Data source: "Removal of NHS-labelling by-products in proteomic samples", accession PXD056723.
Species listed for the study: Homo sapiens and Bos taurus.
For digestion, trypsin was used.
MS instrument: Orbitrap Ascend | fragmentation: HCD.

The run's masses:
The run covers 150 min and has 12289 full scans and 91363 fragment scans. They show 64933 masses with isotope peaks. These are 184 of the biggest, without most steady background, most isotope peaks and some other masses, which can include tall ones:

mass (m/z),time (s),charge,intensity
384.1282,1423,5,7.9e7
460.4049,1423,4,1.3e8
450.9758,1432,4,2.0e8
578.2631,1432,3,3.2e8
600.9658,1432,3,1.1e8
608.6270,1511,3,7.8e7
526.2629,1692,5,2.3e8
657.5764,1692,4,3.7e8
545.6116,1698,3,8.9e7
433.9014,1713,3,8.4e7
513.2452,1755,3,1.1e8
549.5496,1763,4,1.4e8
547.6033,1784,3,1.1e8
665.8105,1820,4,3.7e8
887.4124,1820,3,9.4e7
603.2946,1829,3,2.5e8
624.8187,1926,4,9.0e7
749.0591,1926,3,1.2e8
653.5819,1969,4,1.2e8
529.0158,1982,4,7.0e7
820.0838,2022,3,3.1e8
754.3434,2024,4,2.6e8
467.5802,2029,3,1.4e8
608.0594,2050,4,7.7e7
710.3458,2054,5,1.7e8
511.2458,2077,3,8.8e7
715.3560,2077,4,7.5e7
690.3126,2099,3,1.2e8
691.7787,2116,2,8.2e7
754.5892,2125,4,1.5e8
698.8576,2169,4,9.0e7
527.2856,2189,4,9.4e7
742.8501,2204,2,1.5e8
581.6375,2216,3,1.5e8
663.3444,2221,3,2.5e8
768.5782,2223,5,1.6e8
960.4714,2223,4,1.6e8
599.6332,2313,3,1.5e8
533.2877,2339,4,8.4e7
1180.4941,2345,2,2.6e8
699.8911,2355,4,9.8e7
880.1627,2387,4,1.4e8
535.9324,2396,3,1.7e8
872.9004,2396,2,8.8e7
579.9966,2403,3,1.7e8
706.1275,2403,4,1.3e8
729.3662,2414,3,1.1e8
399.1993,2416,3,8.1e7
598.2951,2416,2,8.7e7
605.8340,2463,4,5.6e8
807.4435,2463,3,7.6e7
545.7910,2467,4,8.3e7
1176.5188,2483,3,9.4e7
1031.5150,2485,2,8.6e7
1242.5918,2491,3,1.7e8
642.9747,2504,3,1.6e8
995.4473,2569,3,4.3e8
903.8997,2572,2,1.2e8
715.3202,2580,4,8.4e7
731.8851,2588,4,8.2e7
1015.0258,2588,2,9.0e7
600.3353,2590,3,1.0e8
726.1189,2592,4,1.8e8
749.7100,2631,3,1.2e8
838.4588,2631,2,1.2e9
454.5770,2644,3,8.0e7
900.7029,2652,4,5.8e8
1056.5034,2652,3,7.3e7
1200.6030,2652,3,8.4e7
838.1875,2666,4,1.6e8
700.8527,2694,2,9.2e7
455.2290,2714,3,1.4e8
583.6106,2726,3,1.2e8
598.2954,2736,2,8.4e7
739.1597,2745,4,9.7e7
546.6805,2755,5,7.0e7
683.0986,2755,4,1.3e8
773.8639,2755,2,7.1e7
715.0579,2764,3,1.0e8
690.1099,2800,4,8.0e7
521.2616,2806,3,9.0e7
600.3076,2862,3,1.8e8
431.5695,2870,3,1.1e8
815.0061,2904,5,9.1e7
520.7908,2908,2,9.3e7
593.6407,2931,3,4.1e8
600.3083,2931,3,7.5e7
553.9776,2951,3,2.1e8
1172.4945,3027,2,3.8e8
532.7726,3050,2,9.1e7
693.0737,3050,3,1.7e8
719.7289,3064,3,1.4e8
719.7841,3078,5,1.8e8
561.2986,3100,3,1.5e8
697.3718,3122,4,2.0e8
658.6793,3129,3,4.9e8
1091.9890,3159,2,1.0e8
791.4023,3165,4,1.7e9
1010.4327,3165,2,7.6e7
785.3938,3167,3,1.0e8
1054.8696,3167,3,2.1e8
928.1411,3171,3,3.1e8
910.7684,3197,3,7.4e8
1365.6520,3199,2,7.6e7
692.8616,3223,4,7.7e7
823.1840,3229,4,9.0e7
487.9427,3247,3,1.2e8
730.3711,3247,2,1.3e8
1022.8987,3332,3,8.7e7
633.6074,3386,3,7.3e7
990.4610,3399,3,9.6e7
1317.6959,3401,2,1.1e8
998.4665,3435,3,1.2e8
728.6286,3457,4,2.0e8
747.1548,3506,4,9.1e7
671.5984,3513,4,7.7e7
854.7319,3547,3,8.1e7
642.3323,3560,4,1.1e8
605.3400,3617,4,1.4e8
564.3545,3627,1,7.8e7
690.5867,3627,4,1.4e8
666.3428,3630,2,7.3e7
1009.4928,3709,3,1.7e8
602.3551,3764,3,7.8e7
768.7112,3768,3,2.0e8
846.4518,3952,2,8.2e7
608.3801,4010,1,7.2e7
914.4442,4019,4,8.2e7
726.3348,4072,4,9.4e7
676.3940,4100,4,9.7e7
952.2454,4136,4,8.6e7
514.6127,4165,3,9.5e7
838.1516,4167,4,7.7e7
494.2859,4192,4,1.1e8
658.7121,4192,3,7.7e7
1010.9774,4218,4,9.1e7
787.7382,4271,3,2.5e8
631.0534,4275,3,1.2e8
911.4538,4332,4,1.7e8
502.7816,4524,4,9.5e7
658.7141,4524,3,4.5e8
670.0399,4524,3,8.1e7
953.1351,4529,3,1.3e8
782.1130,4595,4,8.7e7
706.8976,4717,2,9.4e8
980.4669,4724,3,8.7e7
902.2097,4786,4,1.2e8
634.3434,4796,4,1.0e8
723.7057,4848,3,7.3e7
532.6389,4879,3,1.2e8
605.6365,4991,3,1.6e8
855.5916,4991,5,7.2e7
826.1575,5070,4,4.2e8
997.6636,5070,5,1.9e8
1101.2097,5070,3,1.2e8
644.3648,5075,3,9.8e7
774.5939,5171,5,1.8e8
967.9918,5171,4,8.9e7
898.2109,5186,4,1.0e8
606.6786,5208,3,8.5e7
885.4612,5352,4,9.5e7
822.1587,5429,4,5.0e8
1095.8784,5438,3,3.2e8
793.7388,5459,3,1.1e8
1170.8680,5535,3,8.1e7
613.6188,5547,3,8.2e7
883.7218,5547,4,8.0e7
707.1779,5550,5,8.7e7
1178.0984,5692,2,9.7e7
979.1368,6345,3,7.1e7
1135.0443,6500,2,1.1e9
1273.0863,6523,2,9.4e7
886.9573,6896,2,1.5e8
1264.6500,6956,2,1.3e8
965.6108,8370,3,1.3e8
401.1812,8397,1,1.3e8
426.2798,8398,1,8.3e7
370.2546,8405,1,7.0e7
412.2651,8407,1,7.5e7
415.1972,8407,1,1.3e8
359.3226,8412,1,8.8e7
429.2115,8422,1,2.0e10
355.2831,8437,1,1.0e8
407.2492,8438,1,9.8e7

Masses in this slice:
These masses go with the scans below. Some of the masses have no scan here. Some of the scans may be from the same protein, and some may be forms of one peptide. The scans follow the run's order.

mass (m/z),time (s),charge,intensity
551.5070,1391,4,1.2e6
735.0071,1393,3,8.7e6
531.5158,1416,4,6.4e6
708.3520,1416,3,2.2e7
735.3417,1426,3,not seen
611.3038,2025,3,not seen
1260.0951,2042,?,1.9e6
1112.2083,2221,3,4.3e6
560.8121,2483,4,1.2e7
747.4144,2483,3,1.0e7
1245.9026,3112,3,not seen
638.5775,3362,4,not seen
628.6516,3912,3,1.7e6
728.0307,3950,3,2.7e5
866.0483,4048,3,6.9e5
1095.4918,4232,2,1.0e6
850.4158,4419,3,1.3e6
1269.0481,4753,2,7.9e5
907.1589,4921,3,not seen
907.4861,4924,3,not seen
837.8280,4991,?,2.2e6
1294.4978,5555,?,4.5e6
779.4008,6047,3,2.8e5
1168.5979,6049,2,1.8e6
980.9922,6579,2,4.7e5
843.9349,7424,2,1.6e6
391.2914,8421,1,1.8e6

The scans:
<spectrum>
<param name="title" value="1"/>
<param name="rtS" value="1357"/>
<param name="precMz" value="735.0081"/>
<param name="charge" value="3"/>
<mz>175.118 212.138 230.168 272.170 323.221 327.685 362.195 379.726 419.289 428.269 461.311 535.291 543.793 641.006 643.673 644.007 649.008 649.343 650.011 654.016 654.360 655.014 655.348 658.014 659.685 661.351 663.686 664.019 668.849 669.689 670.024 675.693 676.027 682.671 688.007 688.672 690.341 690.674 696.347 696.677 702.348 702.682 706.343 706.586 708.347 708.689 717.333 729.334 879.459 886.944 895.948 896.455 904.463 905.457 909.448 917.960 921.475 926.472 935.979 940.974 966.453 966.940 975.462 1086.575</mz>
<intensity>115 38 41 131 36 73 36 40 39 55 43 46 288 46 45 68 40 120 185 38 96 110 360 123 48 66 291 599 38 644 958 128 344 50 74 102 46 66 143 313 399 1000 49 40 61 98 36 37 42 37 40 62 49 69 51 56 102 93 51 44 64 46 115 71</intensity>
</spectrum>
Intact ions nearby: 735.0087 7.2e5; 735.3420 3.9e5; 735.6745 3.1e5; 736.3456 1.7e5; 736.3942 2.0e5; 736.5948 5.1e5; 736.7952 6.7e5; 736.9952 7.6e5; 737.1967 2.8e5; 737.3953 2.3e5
Annotated peaks:
prec-98(3+) 702.348
b8-98(2+) 543.793
y2 272.170
y1 175.118
y8-98 921.475
y5 654.360
y5(2+) 327.685
b8-98 1086.575
y3 428.269
b1 461.311
b4(2+) 379.726
prec-17(3+) 729.334
y6-98(2+) 362.195
Best candidate: (+304.21)-RPAEATSS(+79.97)PTS(+79.97)PERPR
Assignment confidence: 0.80
Other contenders: (+304.21)-RPAEATS(+79.97)SPTS(+79.97)PERPR, 0.10; (+304.21)-RPAEAT(+79.97)SSPTS(+79.97)PERPR, 0.05
Protein: Multiple myeloma tumor-associated protein 2 (MMTAG2, Q9BU76)

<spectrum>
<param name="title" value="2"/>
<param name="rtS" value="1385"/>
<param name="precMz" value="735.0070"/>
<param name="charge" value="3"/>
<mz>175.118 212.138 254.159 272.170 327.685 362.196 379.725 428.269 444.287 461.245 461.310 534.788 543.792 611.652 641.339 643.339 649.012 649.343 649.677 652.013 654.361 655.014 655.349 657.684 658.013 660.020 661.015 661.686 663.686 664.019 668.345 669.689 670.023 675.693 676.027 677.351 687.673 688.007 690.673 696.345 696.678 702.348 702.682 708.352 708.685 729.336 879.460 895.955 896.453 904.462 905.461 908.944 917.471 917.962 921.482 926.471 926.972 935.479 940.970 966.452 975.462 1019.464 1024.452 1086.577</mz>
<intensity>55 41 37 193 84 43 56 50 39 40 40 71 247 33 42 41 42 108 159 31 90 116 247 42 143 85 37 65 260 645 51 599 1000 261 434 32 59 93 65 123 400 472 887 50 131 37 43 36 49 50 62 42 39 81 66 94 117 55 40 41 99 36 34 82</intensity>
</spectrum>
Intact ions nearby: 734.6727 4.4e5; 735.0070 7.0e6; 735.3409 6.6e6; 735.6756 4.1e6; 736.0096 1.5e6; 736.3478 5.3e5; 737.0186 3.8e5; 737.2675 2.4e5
Annotated peaks:
prec-98(3+) M+1 702.682
prec-98(3+) 702.348
b8-98(2+) 543.792
y2 272.170
y5 654.361
y5(2+) 327.685
b8-98 1086.577
y8-98 921.482
b4(2+) 379.725
y1 175.118
y3 428.269
y6-98(2+) 362.196
b1 461.310
y8-98(2+) 461.245
prec-17(3+) 729.336
y2-18 254.159
y8 1019.464
Best candidate: (+304.21)-RPAEATSS(+79.97)PTS(+79.97)PERPR
Assignment confidence: 0.90
Protein: Multiple myeloma tumor-associated protein 2 (MMTAG2, Q9BU76)

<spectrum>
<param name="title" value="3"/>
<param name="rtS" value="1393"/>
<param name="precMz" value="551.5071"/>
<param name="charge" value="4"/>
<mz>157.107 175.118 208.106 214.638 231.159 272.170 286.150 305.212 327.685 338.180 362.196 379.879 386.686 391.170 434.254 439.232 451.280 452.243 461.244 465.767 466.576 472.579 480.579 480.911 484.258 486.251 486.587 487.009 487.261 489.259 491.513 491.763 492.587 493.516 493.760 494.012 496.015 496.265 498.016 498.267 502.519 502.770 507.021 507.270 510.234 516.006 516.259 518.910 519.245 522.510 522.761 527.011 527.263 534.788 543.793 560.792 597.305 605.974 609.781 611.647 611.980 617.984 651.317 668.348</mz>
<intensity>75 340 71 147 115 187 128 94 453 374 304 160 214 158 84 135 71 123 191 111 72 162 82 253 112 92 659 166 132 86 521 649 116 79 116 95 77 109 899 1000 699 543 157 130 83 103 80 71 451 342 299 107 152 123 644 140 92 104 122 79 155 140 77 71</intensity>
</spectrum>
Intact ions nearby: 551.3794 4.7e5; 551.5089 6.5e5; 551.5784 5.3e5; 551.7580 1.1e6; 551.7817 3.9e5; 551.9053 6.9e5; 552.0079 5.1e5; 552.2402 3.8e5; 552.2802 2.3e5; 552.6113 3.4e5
The same neutral mass as scan 2, at another charge and at about the same time. Shared peaks include scan 2's y1, y2 and y5(2+).
Annotated peaks:
b8-98(2+) 543.793
y5(2+) 327.685
y1 175.118
y6-98(2+) 362.196
y8-98(2+) 461.244
y2 272.170
prec-98(4+) M+1 527.263
y3(2+) 214.638
b1(2+) 231.159
b6(2+) 465.767
prec-98(4+) 527.011
intact tag 305.212
y8(2+) 510.234
y1-18 157.107
Best candidate: (+304.21)-RPAEATSS(+79.97)PTS(+79.97)PERPR
Assignment confidence: 0.80
Other contenders: (+304.21)-RPAEATS(+79.97)SPTS(+79.97)PERPR, 0.15
Protein: Multiple myeloma tumor-associated protein 2 (MMTAG2, Q9BU76)

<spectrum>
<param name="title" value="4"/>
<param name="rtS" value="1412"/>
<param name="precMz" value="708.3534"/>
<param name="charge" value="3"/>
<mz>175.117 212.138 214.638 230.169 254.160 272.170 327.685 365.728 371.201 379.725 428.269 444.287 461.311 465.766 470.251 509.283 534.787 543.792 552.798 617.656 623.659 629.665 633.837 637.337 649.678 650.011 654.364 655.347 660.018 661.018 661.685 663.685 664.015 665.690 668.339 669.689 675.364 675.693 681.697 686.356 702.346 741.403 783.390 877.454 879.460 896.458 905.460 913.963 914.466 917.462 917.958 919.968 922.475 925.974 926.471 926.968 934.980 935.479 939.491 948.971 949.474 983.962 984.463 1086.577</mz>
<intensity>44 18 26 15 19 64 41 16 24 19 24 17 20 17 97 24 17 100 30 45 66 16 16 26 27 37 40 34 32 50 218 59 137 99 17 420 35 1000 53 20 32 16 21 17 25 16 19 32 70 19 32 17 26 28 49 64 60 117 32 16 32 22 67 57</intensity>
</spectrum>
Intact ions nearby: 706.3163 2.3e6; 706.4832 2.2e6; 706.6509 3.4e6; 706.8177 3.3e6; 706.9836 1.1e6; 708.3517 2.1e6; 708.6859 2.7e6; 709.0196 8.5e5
Relative to scan 2, the neutral mass is about 79.96 Da lighter. Recurring here: scan 2's b1, b4(2+), y1, y2, y3, y5 and y5(2+). Shifted by that mass: that scan's y8 to 939.491.
Annotated peaks:
prec-98(3+) 675.693
b8-98(2+) 543.792
y8(2+) 470.251
b15-98(2+) M+2 926.968
y2 272.170
b8-98 1086.577
b15-98(2+) M+1 926.471
y1 175.117
y5(2+) 327.685
y5 654.364
prec-18(3+) 702.346
y8 939.491
b15-98(2+) 925.974
y5-17 637.337
y3(2+) 214.638
y8-17 922.475
b7(2+) 509.283
y6(2+) 371.201
y3 428.269
b11-98(2+) 686.356
b1 461.311
y2-18 254.160
b4(2+) 379.725
b6(2+) 465.766
b14-98(2+) 877.454
Best candidate: (+304.21)-RPAEATSS(+79.97)PTSPERPR
Assignment confidence: 0.98
Protein: Multiple myeloma tumor-associated protein 2 (MMTAG2, Q9BU76)

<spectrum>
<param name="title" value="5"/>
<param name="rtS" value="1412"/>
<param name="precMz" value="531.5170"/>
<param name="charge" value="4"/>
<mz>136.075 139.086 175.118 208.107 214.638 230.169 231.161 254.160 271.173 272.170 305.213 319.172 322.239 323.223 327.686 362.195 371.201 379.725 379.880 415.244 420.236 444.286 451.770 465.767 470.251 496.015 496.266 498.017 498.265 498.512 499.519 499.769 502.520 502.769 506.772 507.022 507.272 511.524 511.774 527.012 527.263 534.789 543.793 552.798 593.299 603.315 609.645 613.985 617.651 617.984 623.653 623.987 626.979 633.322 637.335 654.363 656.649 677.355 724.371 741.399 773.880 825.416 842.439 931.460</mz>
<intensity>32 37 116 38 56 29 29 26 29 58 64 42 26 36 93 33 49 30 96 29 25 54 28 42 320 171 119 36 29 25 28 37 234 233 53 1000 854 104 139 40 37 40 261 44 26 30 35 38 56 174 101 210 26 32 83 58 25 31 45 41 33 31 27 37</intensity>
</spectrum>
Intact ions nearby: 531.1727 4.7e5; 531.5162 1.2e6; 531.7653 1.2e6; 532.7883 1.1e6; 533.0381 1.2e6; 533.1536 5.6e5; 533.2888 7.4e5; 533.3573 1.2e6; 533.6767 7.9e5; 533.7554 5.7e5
Same neutral mass as scan 4, at another charge and at about the same time. Recurring here: scan 4's b6(2+), y1, y2, y3(2+), y5, y5(2+), y6(2+) and y8(2+).
Annotated peaks:
prec-98(4+) 507.022
prec-98(4+) M+1 507.272
y8(2+) 470.251
b8-98(2+) 543.793
y1 175.118
y5(2+) 327.686
y5-17 637.335
intact tag 305.213
y5 654.363
y2 272.170
y3(2+) 214.638
y6(2+) 371.201
y6-17 724.371
b6(2+) 465.767
y5-17(2+) 319.172
y6 741.399
prec-18(4+) 527.012
prec-17(4+) 527.263
y6-18(2+) 362.195
y7-17 825.416
b4(2+) 379.725
b1(2+) 231.161
b2-17(2+) 271.173
b5(2+) 415.244
y7 842.439
y2-18 254.160
Best candidate: (+304.21)-RPAEATSS(+79.97)PTSPERPR
Assignment confidence: 0.80
Other contenders: (+304.21)-RPAEATS(+79.97)SPTSPERPR, 0.15
Protein: Multiple myeloma tumor-associated protein 2 (MMTAG2, Q9BU76)

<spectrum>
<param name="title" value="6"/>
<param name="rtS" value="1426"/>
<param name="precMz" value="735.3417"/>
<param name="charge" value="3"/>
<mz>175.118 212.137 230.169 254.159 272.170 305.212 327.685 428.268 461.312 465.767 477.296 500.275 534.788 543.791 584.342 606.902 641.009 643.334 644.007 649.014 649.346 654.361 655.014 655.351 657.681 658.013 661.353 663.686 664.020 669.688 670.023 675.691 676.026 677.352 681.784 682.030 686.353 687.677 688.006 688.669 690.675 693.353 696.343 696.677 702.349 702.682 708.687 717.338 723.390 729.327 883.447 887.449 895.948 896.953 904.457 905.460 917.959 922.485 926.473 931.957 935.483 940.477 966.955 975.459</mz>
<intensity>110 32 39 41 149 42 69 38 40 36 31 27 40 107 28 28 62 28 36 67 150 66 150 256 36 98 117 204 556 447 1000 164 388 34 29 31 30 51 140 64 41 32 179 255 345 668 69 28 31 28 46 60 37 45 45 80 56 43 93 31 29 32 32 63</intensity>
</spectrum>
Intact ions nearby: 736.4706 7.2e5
Annotated peaks:
prec-98(3+) M+1 702.682
prec-98(3+) 702.349
y2 272.170
y1 175.118
b8-98(2+) 543.791
y5(2+) 327.685
y5 654.361
intact tag 305.212
y2-18 254.159
b1 461.312
y3 428.268
b6(2+) 465.767
y6-98 723.390
prec-17(3+) 729.327
b7-18(2+) 500.275
Best candidate: (+304.21)-RPAEATSS(+79.97)PTS(+79.97)PERPR via the M+1 peak
Assignment confidence: 0.40
Other contenders: (+304.21)-RPAEATS(+79.97)SPTS(+79.97)PERPR via the M+1 peak, 0.40
Protein: Multiple myeloma tumor-associated protein 2 (MMTAG2, Q9BU76), if the peptide is right

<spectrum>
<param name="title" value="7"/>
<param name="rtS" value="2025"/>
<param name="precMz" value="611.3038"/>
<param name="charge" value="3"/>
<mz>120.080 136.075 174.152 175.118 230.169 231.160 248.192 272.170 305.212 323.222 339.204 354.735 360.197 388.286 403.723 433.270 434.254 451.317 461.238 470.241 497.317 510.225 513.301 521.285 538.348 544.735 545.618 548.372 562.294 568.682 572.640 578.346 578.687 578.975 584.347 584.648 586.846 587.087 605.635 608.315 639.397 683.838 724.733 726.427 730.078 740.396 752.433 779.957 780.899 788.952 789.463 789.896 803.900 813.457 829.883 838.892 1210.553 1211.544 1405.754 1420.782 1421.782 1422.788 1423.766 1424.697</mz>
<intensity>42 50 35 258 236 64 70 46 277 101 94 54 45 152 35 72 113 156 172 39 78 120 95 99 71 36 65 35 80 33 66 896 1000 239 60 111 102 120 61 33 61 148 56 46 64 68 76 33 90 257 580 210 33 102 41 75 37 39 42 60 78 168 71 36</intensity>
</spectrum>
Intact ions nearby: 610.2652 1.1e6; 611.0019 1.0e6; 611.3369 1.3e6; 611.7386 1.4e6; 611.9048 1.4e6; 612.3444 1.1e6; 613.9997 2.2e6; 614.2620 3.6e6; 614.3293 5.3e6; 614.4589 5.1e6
Annotated peaks:
intact tag 305.212
b5-98(2+) 461.238
y1 451.317
b5(2+) 510.225
y5 813.457
b3-98(2+) 339.204
y2 538.348
b1(2+) 231.160
prec-17(3+) 605.635
y3 639.397
y4 726.427
Imm-F 120.080
b6-18(2+) 544.735
b4-98(2+) 403.723
Best candidate: (+304.21)-RFS(+79.97)EDSSTSK(+304.21)
Assignment confidence: 0.90
Protein: Protein NPAT (NPAT, Q14207)

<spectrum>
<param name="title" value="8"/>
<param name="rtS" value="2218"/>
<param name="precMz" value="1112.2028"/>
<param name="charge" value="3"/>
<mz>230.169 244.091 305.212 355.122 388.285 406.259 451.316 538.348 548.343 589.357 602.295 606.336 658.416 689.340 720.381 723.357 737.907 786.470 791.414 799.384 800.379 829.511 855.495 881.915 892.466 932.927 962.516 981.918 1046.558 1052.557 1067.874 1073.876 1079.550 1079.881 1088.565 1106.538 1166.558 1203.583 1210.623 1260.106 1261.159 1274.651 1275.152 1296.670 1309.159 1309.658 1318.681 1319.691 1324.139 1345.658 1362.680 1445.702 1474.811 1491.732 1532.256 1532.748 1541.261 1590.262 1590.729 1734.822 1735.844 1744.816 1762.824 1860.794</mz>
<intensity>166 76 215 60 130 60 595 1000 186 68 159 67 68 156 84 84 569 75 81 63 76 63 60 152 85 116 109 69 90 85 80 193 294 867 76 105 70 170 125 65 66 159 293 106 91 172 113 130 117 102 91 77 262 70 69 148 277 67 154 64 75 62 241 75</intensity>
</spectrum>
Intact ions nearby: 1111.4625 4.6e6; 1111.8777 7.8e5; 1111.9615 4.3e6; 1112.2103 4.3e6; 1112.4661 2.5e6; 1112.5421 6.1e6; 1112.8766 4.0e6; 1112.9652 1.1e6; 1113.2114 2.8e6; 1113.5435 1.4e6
Annotated peaks:
prec-98(3+) M+1 1079.881
prec-98(3+) 1079.550
intact tag 305.212
b7 1203.583
y13(2+) 689.340
b10 1532.748
prec-17(3+) 1106.538
a1 406.259
Best candidate: (+304.21)-ETQAIY(+79.97)LLTDGRPDQGTSS(+79.97)HLLLTAAV
Assignment confidence: 0.20
Other contenders: (+304.21)-ETQAIY(+79.97)LLTDGRPDQGTS(+79.97)SHLLLTAAV, 0.15; (+304.21)-ETQAIY(+79.97)LLTDGRPDQGTSSHLLLT(+79.97)AAV, 0.10; (+304.21)-ETQAIY(+79.97)LLTDGRPDQGT(+79.97)SSHLLLTAAV, 0.05
Protein: Isoform 2 of von Willebrand factor A domain-containing protein 3B (VWA3B, Q502W6-2), if the peptide is right

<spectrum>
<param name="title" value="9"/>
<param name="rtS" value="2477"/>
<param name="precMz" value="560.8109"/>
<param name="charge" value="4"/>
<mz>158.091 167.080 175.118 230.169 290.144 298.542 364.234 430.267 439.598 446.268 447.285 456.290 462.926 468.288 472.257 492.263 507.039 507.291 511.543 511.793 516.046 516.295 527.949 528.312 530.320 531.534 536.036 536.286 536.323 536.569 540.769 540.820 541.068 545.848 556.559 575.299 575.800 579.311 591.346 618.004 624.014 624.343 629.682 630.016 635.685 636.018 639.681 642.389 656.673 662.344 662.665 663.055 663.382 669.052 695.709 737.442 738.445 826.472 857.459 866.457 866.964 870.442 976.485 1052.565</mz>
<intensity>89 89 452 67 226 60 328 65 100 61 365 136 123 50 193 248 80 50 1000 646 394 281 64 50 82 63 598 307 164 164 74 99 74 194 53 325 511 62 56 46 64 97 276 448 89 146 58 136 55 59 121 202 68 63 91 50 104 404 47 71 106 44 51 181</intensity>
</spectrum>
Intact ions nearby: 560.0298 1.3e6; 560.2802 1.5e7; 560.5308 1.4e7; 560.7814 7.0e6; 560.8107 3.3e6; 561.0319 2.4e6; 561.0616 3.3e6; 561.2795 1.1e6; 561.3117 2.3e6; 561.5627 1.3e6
Annotated peaks:
y1 175.118
y8 826.472
b4-98(2+) 545.848
b6(3+) 472.257
y10 1052.565
prec-98(4+) 536.323
prec-98(4+) M+1 536.569
y6 642.389
y1-17 158.091
y4 446.268
b2(3+) 298.542
prec-17(4+) 556.559
y5-17 528.312
Best candidate: (+304.21)-K(+304.21)RQS(+79.97)PEPSPVTLGR
Assignment confidence: 0.90
Protein: Bromodomain adjacent to zinc finger domain protein 1A (BAZ1A, Q9NRL2)

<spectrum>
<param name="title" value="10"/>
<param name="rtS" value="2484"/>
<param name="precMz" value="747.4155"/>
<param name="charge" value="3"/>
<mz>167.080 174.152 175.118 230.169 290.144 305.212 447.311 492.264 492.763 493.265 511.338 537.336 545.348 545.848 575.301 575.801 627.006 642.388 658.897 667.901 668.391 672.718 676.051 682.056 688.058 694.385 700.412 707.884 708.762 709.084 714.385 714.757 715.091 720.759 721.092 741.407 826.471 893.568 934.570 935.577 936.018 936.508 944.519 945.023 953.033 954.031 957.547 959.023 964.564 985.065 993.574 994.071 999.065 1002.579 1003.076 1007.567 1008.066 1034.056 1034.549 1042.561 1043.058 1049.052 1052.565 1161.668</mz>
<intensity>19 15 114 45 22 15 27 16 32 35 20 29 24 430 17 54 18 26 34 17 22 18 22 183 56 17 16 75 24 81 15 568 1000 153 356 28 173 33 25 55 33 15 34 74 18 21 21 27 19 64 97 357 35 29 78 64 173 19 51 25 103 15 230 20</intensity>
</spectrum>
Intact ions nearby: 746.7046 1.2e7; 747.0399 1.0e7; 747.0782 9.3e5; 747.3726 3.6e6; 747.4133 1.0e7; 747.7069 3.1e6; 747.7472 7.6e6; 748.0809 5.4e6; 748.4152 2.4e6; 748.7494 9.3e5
Same neutral mass as scan 9, in a different charge state and at about the same time. Shared peaks include scan 9's y1, y6, y8 and y10.
Annotated peaks:
prec-98(3+) M+1 715.091
prec-98(3+) 714.757
b4-98(2+) 545.848
y10 1052.565
y8 826.471
y1 175.118
b6(2+) 707.884
y10-18 1034.549
b6-98(2+) 658.897
prec-18(3+) 741.407
b2(2+) 447.311
y6 642.388
b3(2+) 511.338
intact tag 305.212
Best candidate: (+304.21)-K(+304.21)RQS(+79.97)PEPSPVTLGR
Assignment confidence: 0.99
Protein: Bromodomain adjacent to zinc finger domain protein 1A (BAZ1A, Q9NRL2)

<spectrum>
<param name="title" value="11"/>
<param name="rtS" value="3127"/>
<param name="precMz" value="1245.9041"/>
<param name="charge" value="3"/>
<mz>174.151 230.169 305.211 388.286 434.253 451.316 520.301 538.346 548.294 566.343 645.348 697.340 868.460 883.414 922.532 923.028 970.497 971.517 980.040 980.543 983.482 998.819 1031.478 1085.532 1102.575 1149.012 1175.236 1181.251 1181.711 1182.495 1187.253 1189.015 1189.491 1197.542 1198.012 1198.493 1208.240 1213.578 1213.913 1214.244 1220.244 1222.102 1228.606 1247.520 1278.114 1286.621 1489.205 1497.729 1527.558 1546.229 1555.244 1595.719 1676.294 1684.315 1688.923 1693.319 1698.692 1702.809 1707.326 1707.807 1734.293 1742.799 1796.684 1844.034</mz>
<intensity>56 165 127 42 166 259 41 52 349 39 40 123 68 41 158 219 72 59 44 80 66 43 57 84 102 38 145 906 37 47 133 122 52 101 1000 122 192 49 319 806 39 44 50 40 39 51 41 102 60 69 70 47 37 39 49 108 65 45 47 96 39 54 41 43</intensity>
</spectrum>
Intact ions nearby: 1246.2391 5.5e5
Annotated peaks:
y1 451.316
b1 434.253
intact tag 305.211
y2 538.346
y8 1286.621
Best candidate: (+304.21)-ETS(+79.97)DAFHSATYTTISQLPDTETHS(+79.97)ISK(+304.21)
Assignment confidence: 0.20
Other contenders: (+304.21)-ETS(+79.97)DAFHSATYTTISQLPDTET(+79.97)HSISK(+304.21), 0.05; (+304.21)-ETSDAFHS(+79.97)ATYTTISQLPDTETHS(+79.97)ISK(+304.21), 0.05; (+304.21)-ETS(+79.97)DAFHSATYTTISQLPDT(+79.97)ETHSISK(+304.21), 0.05
Protein: Leucine-rich repeat transmembrane protein CCDC168 (CCDC168, Q8NDH2), if the peptide is right

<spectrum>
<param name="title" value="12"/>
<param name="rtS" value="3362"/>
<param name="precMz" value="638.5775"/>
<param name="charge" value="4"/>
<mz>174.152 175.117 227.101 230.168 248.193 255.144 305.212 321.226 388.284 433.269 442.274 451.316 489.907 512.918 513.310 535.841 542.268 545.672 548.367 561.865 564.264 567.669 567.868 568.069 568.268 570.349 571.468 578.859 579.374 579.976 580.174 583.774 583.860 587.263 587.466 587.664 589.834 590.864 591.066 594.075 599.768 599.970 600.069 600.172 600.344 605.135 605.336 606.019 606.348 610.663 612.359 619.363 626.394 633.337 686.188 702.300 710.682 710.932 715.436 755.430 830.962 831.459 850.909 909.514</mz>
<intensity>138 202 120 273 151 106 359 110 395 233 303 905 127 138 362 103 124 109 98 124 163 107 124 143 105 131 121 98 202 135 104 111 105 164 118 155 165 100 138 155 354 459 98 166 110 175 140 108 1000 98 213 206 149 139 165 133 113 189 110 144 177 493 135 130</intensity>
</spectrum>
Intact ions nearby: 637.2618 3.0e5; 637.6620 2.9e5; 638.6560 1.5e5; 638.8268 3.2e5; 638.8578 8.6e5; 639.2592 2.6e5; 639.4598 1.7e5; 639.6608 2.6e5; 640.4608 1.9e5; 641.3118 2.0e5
Annotated peaks:
y5 513.310
intact tag 305.212
y4 442.274
b2 433.269
y1 175.117
y6 626.394
b6 755.430
y9 909.514
y2-17 255.144
Best candidate: (+304.21)-AGPPGAHRS(+79.97)PATSAGPELAGLPR
Assignment confidence: 0.55
Other contenders: (+304.21)-AGPPGAHRSPATS(+79.97)AGPELAGLPR, 0.25; (+304.21)-AGPPGAHRSPAT(+79.97)SAGPELAGLPR, 0.10
Protein: RNA-binding protein MEX3A (MEX3A, A1L020)

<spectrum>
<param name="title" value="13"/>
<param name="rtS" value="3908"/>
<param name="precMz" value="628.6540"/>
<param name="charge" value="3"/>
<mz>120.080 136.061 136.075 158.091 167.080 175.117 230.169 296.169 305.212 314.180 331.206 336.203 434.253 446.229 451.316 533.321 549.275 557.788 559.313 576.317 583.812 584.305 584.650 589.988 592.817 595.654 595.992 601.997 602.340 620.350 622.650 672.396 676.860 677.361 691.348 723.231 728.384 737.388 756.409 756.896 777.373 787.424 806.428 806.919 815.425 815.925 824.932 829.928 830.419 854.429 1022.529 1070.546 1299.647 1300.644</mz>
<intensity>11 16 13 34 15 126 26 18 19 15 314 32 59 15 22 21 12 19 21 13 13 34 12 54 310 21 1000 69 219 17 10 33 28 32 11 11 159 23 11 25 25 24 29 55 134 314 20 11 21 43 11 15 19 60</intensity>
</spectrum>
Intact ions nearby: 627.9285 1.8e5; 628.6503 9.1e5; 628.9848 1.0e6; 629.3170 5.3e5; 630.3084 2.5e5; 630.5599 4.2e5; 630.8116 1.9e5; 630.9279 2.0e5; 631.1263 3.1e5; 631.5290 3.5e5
Annotated peaks:
prec-98(3+) 595.992
y3 331.206
y11(2+) 592.817
b3-98 602.340
b11-98(2+) 728.384
y1 175.117
b1 434.253
y11-17(2+) 584.305
y1-17 158.091
y6 672.396
y13-98(2+) M+1 677.361
b13-98(2+) 806.428
y13-98(2+) 676.860
b11(2+) 777.373
b12-98(2+) 756.896
y7 787.424
y5 559.313
b2 533.321
intact tag 305.212
b8-98(2+) 557.788
y3-17 314.180
y4 446.229
y10-17 1070.546
y11-18(2+) 583.812
b5-98 756.409
prec-18(3+) 622.650
Best candidate: (+304.21)-EVS(+79.97)PGSRDILDGVR
Assignment confidence: 0.95
Protein: BRCA1-A complex subunit RAP80 (UIMC1, Q96RL1)

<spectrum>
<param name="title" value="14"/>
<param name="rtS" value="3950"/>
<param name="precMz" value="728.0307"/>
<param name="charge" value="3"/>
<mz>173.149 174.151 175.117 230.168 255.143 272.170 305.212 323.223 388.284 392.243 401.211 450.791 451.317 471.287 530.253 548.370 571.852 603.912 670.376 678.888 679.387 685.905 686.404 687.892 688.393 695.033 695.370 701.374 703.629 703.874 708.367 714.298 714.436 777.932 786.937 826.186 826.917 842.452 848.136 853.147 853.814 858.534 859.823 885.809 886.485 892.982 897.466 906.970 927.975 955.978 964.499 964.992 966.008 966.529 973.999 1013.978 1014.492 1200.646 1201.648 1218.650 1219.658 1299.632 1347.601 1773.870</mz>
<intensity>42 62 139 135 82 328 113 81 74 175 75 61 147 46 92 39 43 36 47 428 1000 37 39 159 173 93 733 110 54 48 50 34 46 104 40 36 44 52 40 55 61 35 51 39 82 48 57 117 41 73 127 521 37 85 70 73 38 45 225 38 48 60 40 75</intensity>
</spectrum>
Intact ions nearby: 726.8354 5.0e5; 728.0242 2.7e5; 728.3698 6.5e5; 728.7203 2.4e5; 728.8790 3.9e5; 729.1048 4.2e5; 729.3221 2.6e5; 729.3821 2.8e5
Annotated peaks:
prec-98(3+) 695.370
y2 272.170
y1 175.117
b10-98(2+) 906.970
intact tag 305.212
b8-98(2+) 777.932
y4 530.253
y2-17 255.143
y3 401.211
b2(2+) 450.791
b9-98(2+) 842.452
b8(2+) 826.917
b4(2+) 571.852
y11-98 1347.601
b6(2+) M+1 686.404
b6(2+) 685.905
y6-98 714.298
Best candidate: (+304.21)-K(+304.21)YIEIDS(+79.97)DEEPR
Assignment confidence: 0.99
Protein: Protein SDA1 homolog (SDAD1, Q9NVU7)

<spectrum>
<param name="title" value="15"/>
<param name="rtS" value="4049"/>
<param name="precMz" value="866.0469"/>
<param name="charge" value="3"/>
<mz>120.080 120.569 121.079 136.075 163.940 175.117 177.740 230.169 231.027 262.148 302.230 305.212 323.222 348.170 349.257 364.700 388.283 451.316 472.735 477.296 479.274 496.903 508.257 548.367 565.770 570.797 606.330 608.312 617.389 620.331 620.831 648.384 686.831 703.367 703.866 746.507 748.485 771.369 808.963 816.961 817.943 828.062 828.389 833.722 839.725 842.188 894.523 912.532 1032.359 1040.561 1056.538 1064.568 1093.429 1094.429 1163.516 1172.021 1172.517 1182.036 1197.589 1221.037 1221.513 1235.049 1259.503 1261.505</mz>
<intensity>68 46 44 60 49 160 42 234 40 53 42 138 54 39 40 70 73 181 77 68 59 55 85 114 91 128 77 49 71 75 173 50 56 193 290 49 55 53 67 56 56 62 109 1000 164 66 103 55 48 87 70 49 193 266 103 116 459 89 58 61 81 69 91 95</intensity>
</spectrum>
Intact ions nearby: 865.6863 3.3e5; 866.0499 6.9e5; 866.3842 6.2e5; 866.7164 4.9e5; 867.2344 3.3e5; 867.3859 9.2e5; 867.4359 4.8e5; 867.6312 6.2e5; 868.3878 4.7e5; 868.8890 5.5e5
Annotated peaks:
b11-98(2+) M+1 703.866
y20-17(2+) 1094.429
y10 1093.429
b11-98(2+) 703.367
y1 175.117
intact tag 305.212
b8(2+) 570.797
y12-98 1259.503
b9(2+) 620.331
Imm-F 120.080
b2 479.274
y2 262.148
b3 608.312
Best candidate: (+304.21)-SSETGAFRVPS(+79.97)PGMEEAGC(+57.02)SR
Assignment confidence: 0.90
Protein: BRCA1-A complex subunit RAP80 (UIMC1, Q96RL1)

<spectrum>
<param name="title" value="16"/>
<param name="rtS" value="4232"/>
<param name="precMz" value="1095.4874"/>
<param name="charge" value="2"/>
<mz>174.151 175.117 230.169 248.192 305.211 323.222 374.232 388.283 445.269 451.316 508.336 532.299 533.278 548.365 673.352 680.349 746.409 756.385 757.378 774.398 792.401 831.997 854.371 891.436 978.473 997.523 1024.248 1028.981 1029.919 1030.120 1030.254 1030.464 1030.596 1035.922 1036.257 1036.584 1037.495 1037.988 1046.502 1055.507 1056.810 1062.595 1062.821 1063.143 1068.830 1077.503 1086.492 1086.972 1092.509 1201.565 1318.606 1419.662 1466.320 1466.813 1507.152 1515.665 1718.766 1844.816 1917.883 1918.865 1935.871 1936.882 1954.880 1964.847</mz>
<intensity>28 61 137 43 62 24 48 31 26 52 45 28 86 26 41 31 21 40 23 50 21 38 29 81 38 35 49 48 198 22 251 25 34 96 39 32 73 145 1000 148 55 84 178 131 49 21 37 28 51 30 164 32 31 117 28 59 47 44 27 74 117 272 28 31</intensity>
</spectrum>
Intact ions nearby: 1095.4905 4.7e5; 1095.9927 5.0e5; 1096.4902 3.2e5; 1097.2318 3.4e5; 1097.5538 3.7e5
Annotated peaks:
prec-98(2+) 1046.502
y11 1318.606
y4 533.278
y7 891.436
intact tag 305.211
y1 175.117
y13-18 1515.665
y9 1092.509
b5-98 774.398
y15 1718.766
b4-98 673.352
y8 978.473
prec-18(2+) 1086.492
y12 1419.662
y5 680.349
b9-98 1201.565
b5-18 854.371
prec-17(2+) 1086.972
b15-98 1917.883
b2-98 445.269
Best candidate: (+304.21)-S(+79.97)ANNTPENSPNFPNFR
Assignment confidence: 0.99
Protein: Bromodomain adjacent to zinc finger domain protein 1A (BAZ1A, Q9NRL2)

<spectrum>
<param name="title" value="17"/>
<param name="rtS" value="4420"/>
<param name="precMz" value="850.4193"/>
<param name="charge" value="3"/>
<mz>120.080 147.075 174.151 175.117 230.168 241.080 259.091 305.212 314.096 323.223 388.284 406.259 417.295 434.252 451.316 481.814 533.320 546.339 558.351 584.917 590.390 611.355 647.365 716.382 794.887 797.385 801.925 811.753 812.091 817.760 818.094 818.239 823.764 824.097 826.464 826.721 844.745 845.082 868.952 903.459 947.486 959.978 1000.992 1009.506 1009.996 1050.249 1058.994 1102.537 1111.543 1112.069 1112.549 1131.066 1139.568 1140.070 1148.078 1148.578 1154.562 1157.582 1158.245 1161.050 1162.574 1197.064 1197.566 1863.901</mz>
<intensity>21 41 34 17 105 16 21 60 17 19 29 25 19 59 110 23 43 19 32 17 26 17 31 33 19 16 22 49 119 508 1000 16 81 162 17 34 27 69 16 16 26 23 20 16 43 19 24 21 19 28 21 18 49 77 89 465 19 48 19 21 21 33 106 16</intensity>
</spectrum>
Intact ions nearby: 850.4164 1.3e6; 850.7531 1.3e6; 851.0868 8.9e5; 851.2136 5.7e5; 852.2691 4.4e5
Annotated peaks:
prec-98(3+) M+1 818.094
prec-98(3+) 817.760
y1 451.316
prec-17(3+) M+1 845.082
intact tag 305.212
b1 434.252
b2 533.320
b4-98 716.382
b3 647.365
prec-17(3+) 844.745
y2-17 590.390
a1 406.259
y5(2+) 481.814
y13-98(2+) 959.978
y4(2+) 417.295
y6(2+) 546.339
y14-98(2+) 1009.506
Best candidate: (+304.21)-EVNS(+79.97)QEEEEEELLRK(+304.21)
Assignment confidence: 0.99
Protein: BRCA1-A complex subunit RAP80 (UIMC1, Q96RL1)

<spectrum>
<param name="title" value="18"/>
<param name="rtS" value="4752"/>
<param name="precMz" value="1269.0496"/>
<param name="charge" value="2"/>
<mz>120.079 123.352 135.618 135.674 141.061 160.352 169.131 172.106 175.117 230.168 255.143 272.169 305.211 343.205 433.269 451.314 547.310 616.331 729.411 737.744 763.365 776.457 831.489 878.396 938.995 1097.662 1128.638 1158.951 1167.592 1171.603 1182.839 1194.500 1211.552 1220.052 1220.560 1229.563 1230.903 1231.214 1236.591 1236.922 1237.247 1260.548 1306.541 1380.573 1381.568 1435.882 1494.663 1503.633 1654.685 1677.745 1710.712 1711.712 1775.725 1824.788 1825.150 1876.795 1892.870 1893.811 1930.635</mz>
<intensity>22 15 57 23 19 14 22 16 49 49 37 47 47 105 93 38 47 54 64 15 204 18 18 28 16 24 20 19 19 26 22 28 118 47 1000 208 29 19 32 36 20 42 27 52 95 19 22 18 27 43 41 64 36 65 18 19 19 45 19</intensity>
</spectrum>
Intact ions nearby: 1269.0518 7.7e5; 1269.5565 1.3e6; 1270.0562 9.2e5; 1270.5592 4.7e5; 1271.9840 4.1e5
Annotated peaks:
y7 763.365
y3 343.205
b1 433.269
b4-98 729.411
y16 M+1 1711.712
b3-98 616.331
y13 1380.573
y1 175.117
intact tag 305.211
prec-98(2+) 1220.052
y2 272.169
b2 547.310
y16 1710.712
y2-17 255.143
y11 1194.500
y8 878.396
Imm-F 120.079
Best candidate: (+304.21)-QNS(+79.97)LGC(+57.02)IGEC(+57.02)GVDSGFEAPR
Assignment confidence: 0.99
Protein: RNA-binding protein MEX3A (MEX3A, A1L020)

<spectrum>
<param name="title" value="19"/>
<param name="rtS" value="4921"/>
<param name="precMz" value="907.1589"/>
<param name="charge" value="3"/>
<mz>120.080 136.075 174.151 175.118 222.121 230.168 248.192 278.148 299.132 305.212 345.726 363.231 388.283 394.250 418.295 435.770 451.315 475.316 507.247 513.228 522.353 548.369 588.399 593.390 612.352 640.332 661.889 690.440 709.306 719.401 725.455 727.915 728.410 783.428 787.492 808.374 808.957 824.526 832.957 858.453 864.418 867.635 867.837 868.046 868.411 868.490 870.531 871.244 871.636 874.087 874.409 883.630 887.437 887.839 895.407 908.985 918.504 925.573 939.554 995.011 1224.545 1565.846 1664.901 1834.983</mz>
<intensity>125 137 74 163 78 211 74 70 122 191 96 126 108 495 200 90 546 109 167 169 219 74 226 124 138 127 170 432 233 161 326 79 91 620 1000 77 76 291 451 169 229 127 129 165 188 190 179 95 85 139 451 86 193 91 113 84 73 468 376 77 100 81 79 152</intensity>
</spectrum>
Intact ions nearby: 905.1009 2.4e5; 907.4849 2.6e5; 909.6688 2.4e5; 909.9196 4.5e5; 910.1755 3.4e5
Annotated peaks:
y5 787.492
b12(2+) 783.428
y1 451.315
y5(2+) 394.250
b6 925.573
b13(2+) 832.957
y4 690.440
b4 725.455
b5 824.526
b3 588.399
y2 522.353
b1 418.295
intact tag 305.212
y6-98 870.531
b10(2+) 661.889
internal PSNVD 513.228
b11(2+) 719.401
b15-98 1834.983
b9(2+) 612.352
b4(2+) 363.231
y3 593.390
internal PSN 299.132
b2 475.316
y4(2+) 345.726
y6-98(2+) 435.770
b12 1565.846
b13 1664.901
Best candidate: (+304.21)-LGLHVTPSNVDQVST(+79.97)PPAAK(+304.21)
Assignment confidence: 0.95
Protein: Bromodomain adjacent to zinc finger domain protein 1A (BAZ1A, Q9NRL2)

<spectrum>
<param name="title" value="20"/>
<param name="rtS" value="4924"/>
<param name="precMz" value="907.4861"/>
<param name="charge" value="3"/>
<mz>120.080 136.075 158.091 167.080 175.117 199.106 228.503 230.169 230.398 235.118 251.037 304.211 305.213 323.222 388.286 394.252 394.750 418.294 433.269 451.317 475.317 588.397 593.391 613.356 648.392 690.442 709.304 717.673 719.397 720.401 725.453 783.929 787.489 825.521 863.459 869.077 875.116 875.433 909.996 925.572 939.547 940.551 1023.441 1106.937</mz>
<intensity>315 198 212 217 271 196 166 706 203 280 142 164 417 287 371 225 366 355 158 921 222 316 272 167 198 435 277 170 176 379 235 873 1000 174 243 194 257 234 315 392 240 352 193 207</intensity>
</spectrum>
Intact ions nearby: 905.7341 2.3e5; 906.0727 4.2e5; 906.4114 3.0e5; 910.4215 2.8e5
Annotated peaks:
y5 787.489
y1 451.317
y4 690.442
intact tag 305.213
b6 925.572
y5(2+) M+1 394.750
b1 418.294
b3 588.397
y3 593.391
b4 725.453
y5(2+) 394.252
b2 475.317
b11(2+) 719.397
Best candidate: (+304.21)-LGLHVTPSNVDQVST(+79.97)PPAAK(+304.21) via the M+1 peak
Assignment confidence: 0.55
Other contenders: (+304.21)-LGLHVTPSNVDQVS(+79.97)TPPAAK(+304.21) via the M+1 peak, 0.35
Protein: Bromodomain adjacent to zinc finger domain protein 1A (BAZ1A, Q9NRL2)

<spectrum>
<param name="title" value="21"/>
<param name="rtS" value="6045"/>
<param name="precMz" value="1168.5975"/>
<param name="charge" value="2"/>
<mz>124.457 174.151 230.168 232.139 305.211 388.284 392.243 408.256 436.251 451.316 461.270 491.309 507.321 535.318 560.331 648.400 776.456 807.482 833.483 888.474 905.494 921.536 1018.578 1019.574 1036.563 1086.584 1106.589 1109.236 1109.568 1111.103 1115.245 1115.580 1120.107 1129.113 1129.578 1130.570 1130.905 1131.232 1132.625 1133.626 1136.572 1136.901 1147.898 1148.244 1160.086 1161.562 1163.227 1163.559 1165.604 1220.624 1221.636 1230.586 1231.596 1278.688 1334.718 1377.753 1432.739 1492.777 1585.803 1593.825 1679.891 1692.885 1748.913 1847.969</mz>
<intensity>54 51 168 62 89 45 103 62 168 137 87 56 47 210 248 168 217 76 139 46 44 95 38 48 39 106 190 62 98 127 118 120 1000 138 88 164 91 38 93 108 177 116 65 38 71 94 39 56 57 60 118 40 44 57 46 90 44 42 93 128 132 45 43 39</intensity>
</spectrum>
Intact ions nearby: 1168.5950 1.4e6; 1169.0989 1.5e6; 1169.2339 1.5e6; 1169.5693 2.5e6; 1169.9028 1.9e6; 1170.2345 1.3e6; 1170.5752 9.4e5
Annotated peaks:
b3-98 560.331
y7 1106.589
y1 451.316
b8-98 M+1 1133.626
b1 392.243
b8-98 1132.625
intact tag 305.211
y4 807.482
prec-17(2+) 1160.086
y8 1220.624
b2 491.309
b7-98 M+1 1019.574
b6-98 905.494
b8 M+1 1231.596
b8 1230.586
b7-98 1018.578
Best candidate: (+304.21)-SVS(+79.97)PTFLNPSDENLK(+304.21)
Assignment confidence: 0.95
Protein: A-kinase anchor protein 11 (AKAP11, Q9UKA4)

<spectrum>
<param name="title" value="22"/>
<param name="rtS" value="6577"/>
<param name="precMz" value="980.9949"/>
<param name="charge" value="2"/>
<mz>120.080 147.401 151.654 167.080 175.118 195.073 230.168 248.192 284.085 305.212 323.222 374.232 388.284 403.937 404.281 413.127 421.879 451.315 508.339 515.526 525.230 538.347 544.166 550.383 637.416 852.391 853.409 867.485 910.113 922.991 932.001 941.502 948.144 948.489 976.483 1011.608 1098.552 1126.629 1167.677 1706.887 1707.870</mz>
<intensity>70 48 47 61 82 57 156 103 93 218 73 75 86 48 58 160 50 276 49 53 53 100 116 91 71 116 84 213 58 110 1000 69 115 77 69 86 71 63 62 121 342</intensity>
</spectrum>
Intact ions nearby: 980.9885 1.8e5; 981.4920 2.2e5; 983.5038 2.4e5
Annotated peaks:
prec-98(2+) 932.001
y1 451.315
intact tag 305.212
b5-98 852.391
y2 550.383
y6 1011.608
y3 637.416
Imm-F 120.080
y7 1126.629
Best candidate: (+304.21)-S(+79.97)FSEDVFQSVK(+304.21)
Assignment confidence: 0.90
Other contenders: (+304.21)-SFS(+79.97)EDVFQSVK(+304.21), 0.10
Protein: A-kinase anchor protein 11 (AKAP11, Q9UKA4)

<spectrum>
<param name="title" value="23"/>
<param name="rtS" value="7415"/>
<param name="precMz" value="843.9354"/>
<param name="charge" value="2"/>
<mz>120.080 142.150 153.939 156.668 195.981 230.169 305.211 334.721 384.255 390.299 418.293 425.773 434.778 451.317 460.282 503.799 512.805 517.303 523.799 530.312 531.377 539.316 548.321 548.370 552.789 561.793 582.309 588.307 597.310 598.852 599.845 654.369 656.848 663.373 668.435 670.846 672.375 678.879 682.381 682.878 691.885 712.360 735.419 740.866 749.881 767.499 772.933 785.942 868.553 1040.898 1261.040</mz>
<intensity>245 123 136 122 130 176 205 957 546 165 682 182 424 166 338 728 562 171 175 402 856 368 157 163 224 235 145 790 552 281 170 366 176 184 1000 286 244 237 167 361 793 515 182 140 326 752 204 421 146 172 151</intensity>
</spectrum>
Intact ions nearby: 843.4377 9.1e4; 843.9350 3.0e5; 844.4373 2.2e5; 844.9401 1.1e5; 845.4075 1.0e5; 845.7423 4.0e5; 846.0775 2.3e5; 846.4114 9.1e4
Annotated peaks:
b3 668.435
b2 531.377
b8-18(2+) 588.307
b4 767.499
b1 418.293
b7-98(2+) 512.805
b8(2+) 597.310
b10-18(2+) 712.360
b11(2+) 749.881
b9(2+) 670.846
Imm-F 120.080
b10-98(2+) 672.375
b7(2+) 561.793
b7-18(2+) 552.789
intact tag 305.211
a1 390.299
b8-98(2+) 548.321
b5 868.553
b11-18(2+) 740.866
Best candidate: (+304.21)-LIHVTSS(+79.97)AFTGLG
Assignment confidence: 0.50
Other contenders: (+304.21)-LIHVTS(+79.97)SAFTGLG, 0.45
Protein: Unconventional myosin-XIX (MYO19, Q96H55)

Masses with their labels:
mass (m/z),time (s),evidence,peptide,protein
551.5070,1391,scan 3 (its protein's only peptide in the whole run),(+304.21)-RPAEATSS(+79.97)PTS(+79.97)PERPR (site uncertain),MMTAG2 (rests on one peptide)
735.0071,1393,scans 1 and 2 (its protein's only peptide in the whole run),(+304.21)-RPAEATSS(+79.97)PTS(+79.97)PERPR,MMTAG2 (rests on one peptide)
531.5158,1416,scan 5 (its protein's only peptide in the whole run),(+304.21)-RPAEATSS(+79.97)PTSPERPR (site uncertain),MMTAG2 (rests on one peptide)
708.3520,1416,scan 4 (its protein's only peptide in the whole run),(+304.21)-RPAEATSS(+79.97)PTSPERPR,MMTAG2 (rests on one peptide)
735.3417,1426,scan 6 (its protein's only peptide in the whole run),(+304.21)-RPAEATSS(+79.97)PTS(+79.97)PERPR via the M+1 peak (only a guess),"MMTAG2, if the peptide is right (rests on one peptide)"
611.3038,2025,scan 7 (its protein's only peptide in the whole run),(+304.21)-RFS(+79.97)EDSSTSK(+304.21),NPAT (rests on one peptide)
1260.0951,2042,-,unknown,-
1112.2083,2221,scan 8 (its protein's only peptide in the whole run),(+304.21)-ETQAIY(+79.97)LLTDGRPDQGTSS(+79.97)HLLLTAAV (only a guess),"VWA3B, if the peptide is right (rests on one peptide)"
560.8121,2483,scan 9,(+304.21)-K(+304.21)RQS(+79.97)PEPSPVTLGR,BAZ1A
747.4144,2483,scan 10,(+304.21)-K(+304.21)RQS(+79.97)PEPSPVTLGR,BAZ1A
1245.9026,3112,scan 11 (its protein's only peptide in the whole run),(+304.21)-ETS(+79.97)DAFHSATYTTISQLPDTETHS(+79.97)ISK(+304.21) (only a guess),"CCDC168, if the peptide is right (rests on one peptide)"
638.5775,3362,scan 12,(+304.21)-AGPPGAHRS(+79.97)PATSAGPELAGLPR (site uncertain),MEX3A
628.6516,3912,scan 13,(+304.21)-EVS(+79.97)PGSRDILDGVR,UIMC1
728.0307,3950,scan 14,(+304.21)-K(+304.21)YIEIDS(+79.97)DEEPR,SDAD1
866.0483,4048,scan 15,(+304.21)-SSETGAFRVPS(+79.97)PGMEEAGC(+57.02)SR,UIMC1
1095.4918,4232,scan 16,(+304.21)-S(+79.97)ANNTPENSPNFPNFR,BAZ1A
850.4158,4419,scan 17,(+304.21)-EVNS(+79.97)QEEEEEELLRK(+304.21),UIMC1
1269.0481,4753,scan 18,(+304.21)-QNS(+79.97)LGC(+57.02)IGEC(+57.02)GVDSGFEAPR,MEX3A
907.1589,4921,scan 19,(+304.21)-LGLHVTPSNVDQVST(+79.97)PPAAK(+304.21),BAZ1A
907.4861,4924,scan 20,(+304.21)-LGLHVTPSNVDQVST(+79.97)PPAAK(+304.21) via the M+1 peak (site uncertain),BAZ1A
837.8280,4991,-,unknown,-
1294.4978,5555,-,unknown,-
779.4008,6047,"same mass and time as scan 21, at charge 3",(+304.21)-SVS(+79.97)PTFLNPSDENLK(+304.21),AKAP11
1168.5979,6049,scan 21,(+304.21)-SVS(+79.97)PTFLNPSDENLK(+304.21),AKAP11
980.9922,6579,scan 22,(+304.21)-S(+79.97)FSEDVFQSVK(+304.21) (site uncertain),AKAP11
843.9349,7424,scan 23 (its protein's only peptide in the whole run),(+304.21)-LIHVTSS(+79.97)AFTGLG (site uncertain),MYO19 (rests on one peptide)
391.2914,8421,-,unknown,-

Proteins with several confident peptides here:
- Scans 9, 10, 16, 19 and 20: 3 peptides of Bromodomain adjacent to zinc finger domain protein 1A (BAZ1A, Q9NRL2). These scans cover residues 1363-1378, 1410-1423 and 1533-1552 of its 1556 residues.
- Scans 12 and 18: 2 peptides of RNA-binding protein MEX3A (MEX3A, A1L020). These scans cover residues 336-355 and 420-442 of its 520 residues.
- Scans 13, 15 and 17: 3 peptides of BRCA1-A complex subunit RAP80 (UIMC1, Q96RL1). These scans cover residues 98-112, 461-474 and 643-663 of its 719 residues.
- Scans 21 and 22: 2 peptides of A-kinase anchor protein 11 (AKAP11, Q9UKA4). These scans cover residues 18-28 and 1240-1254 of its 1901 residues.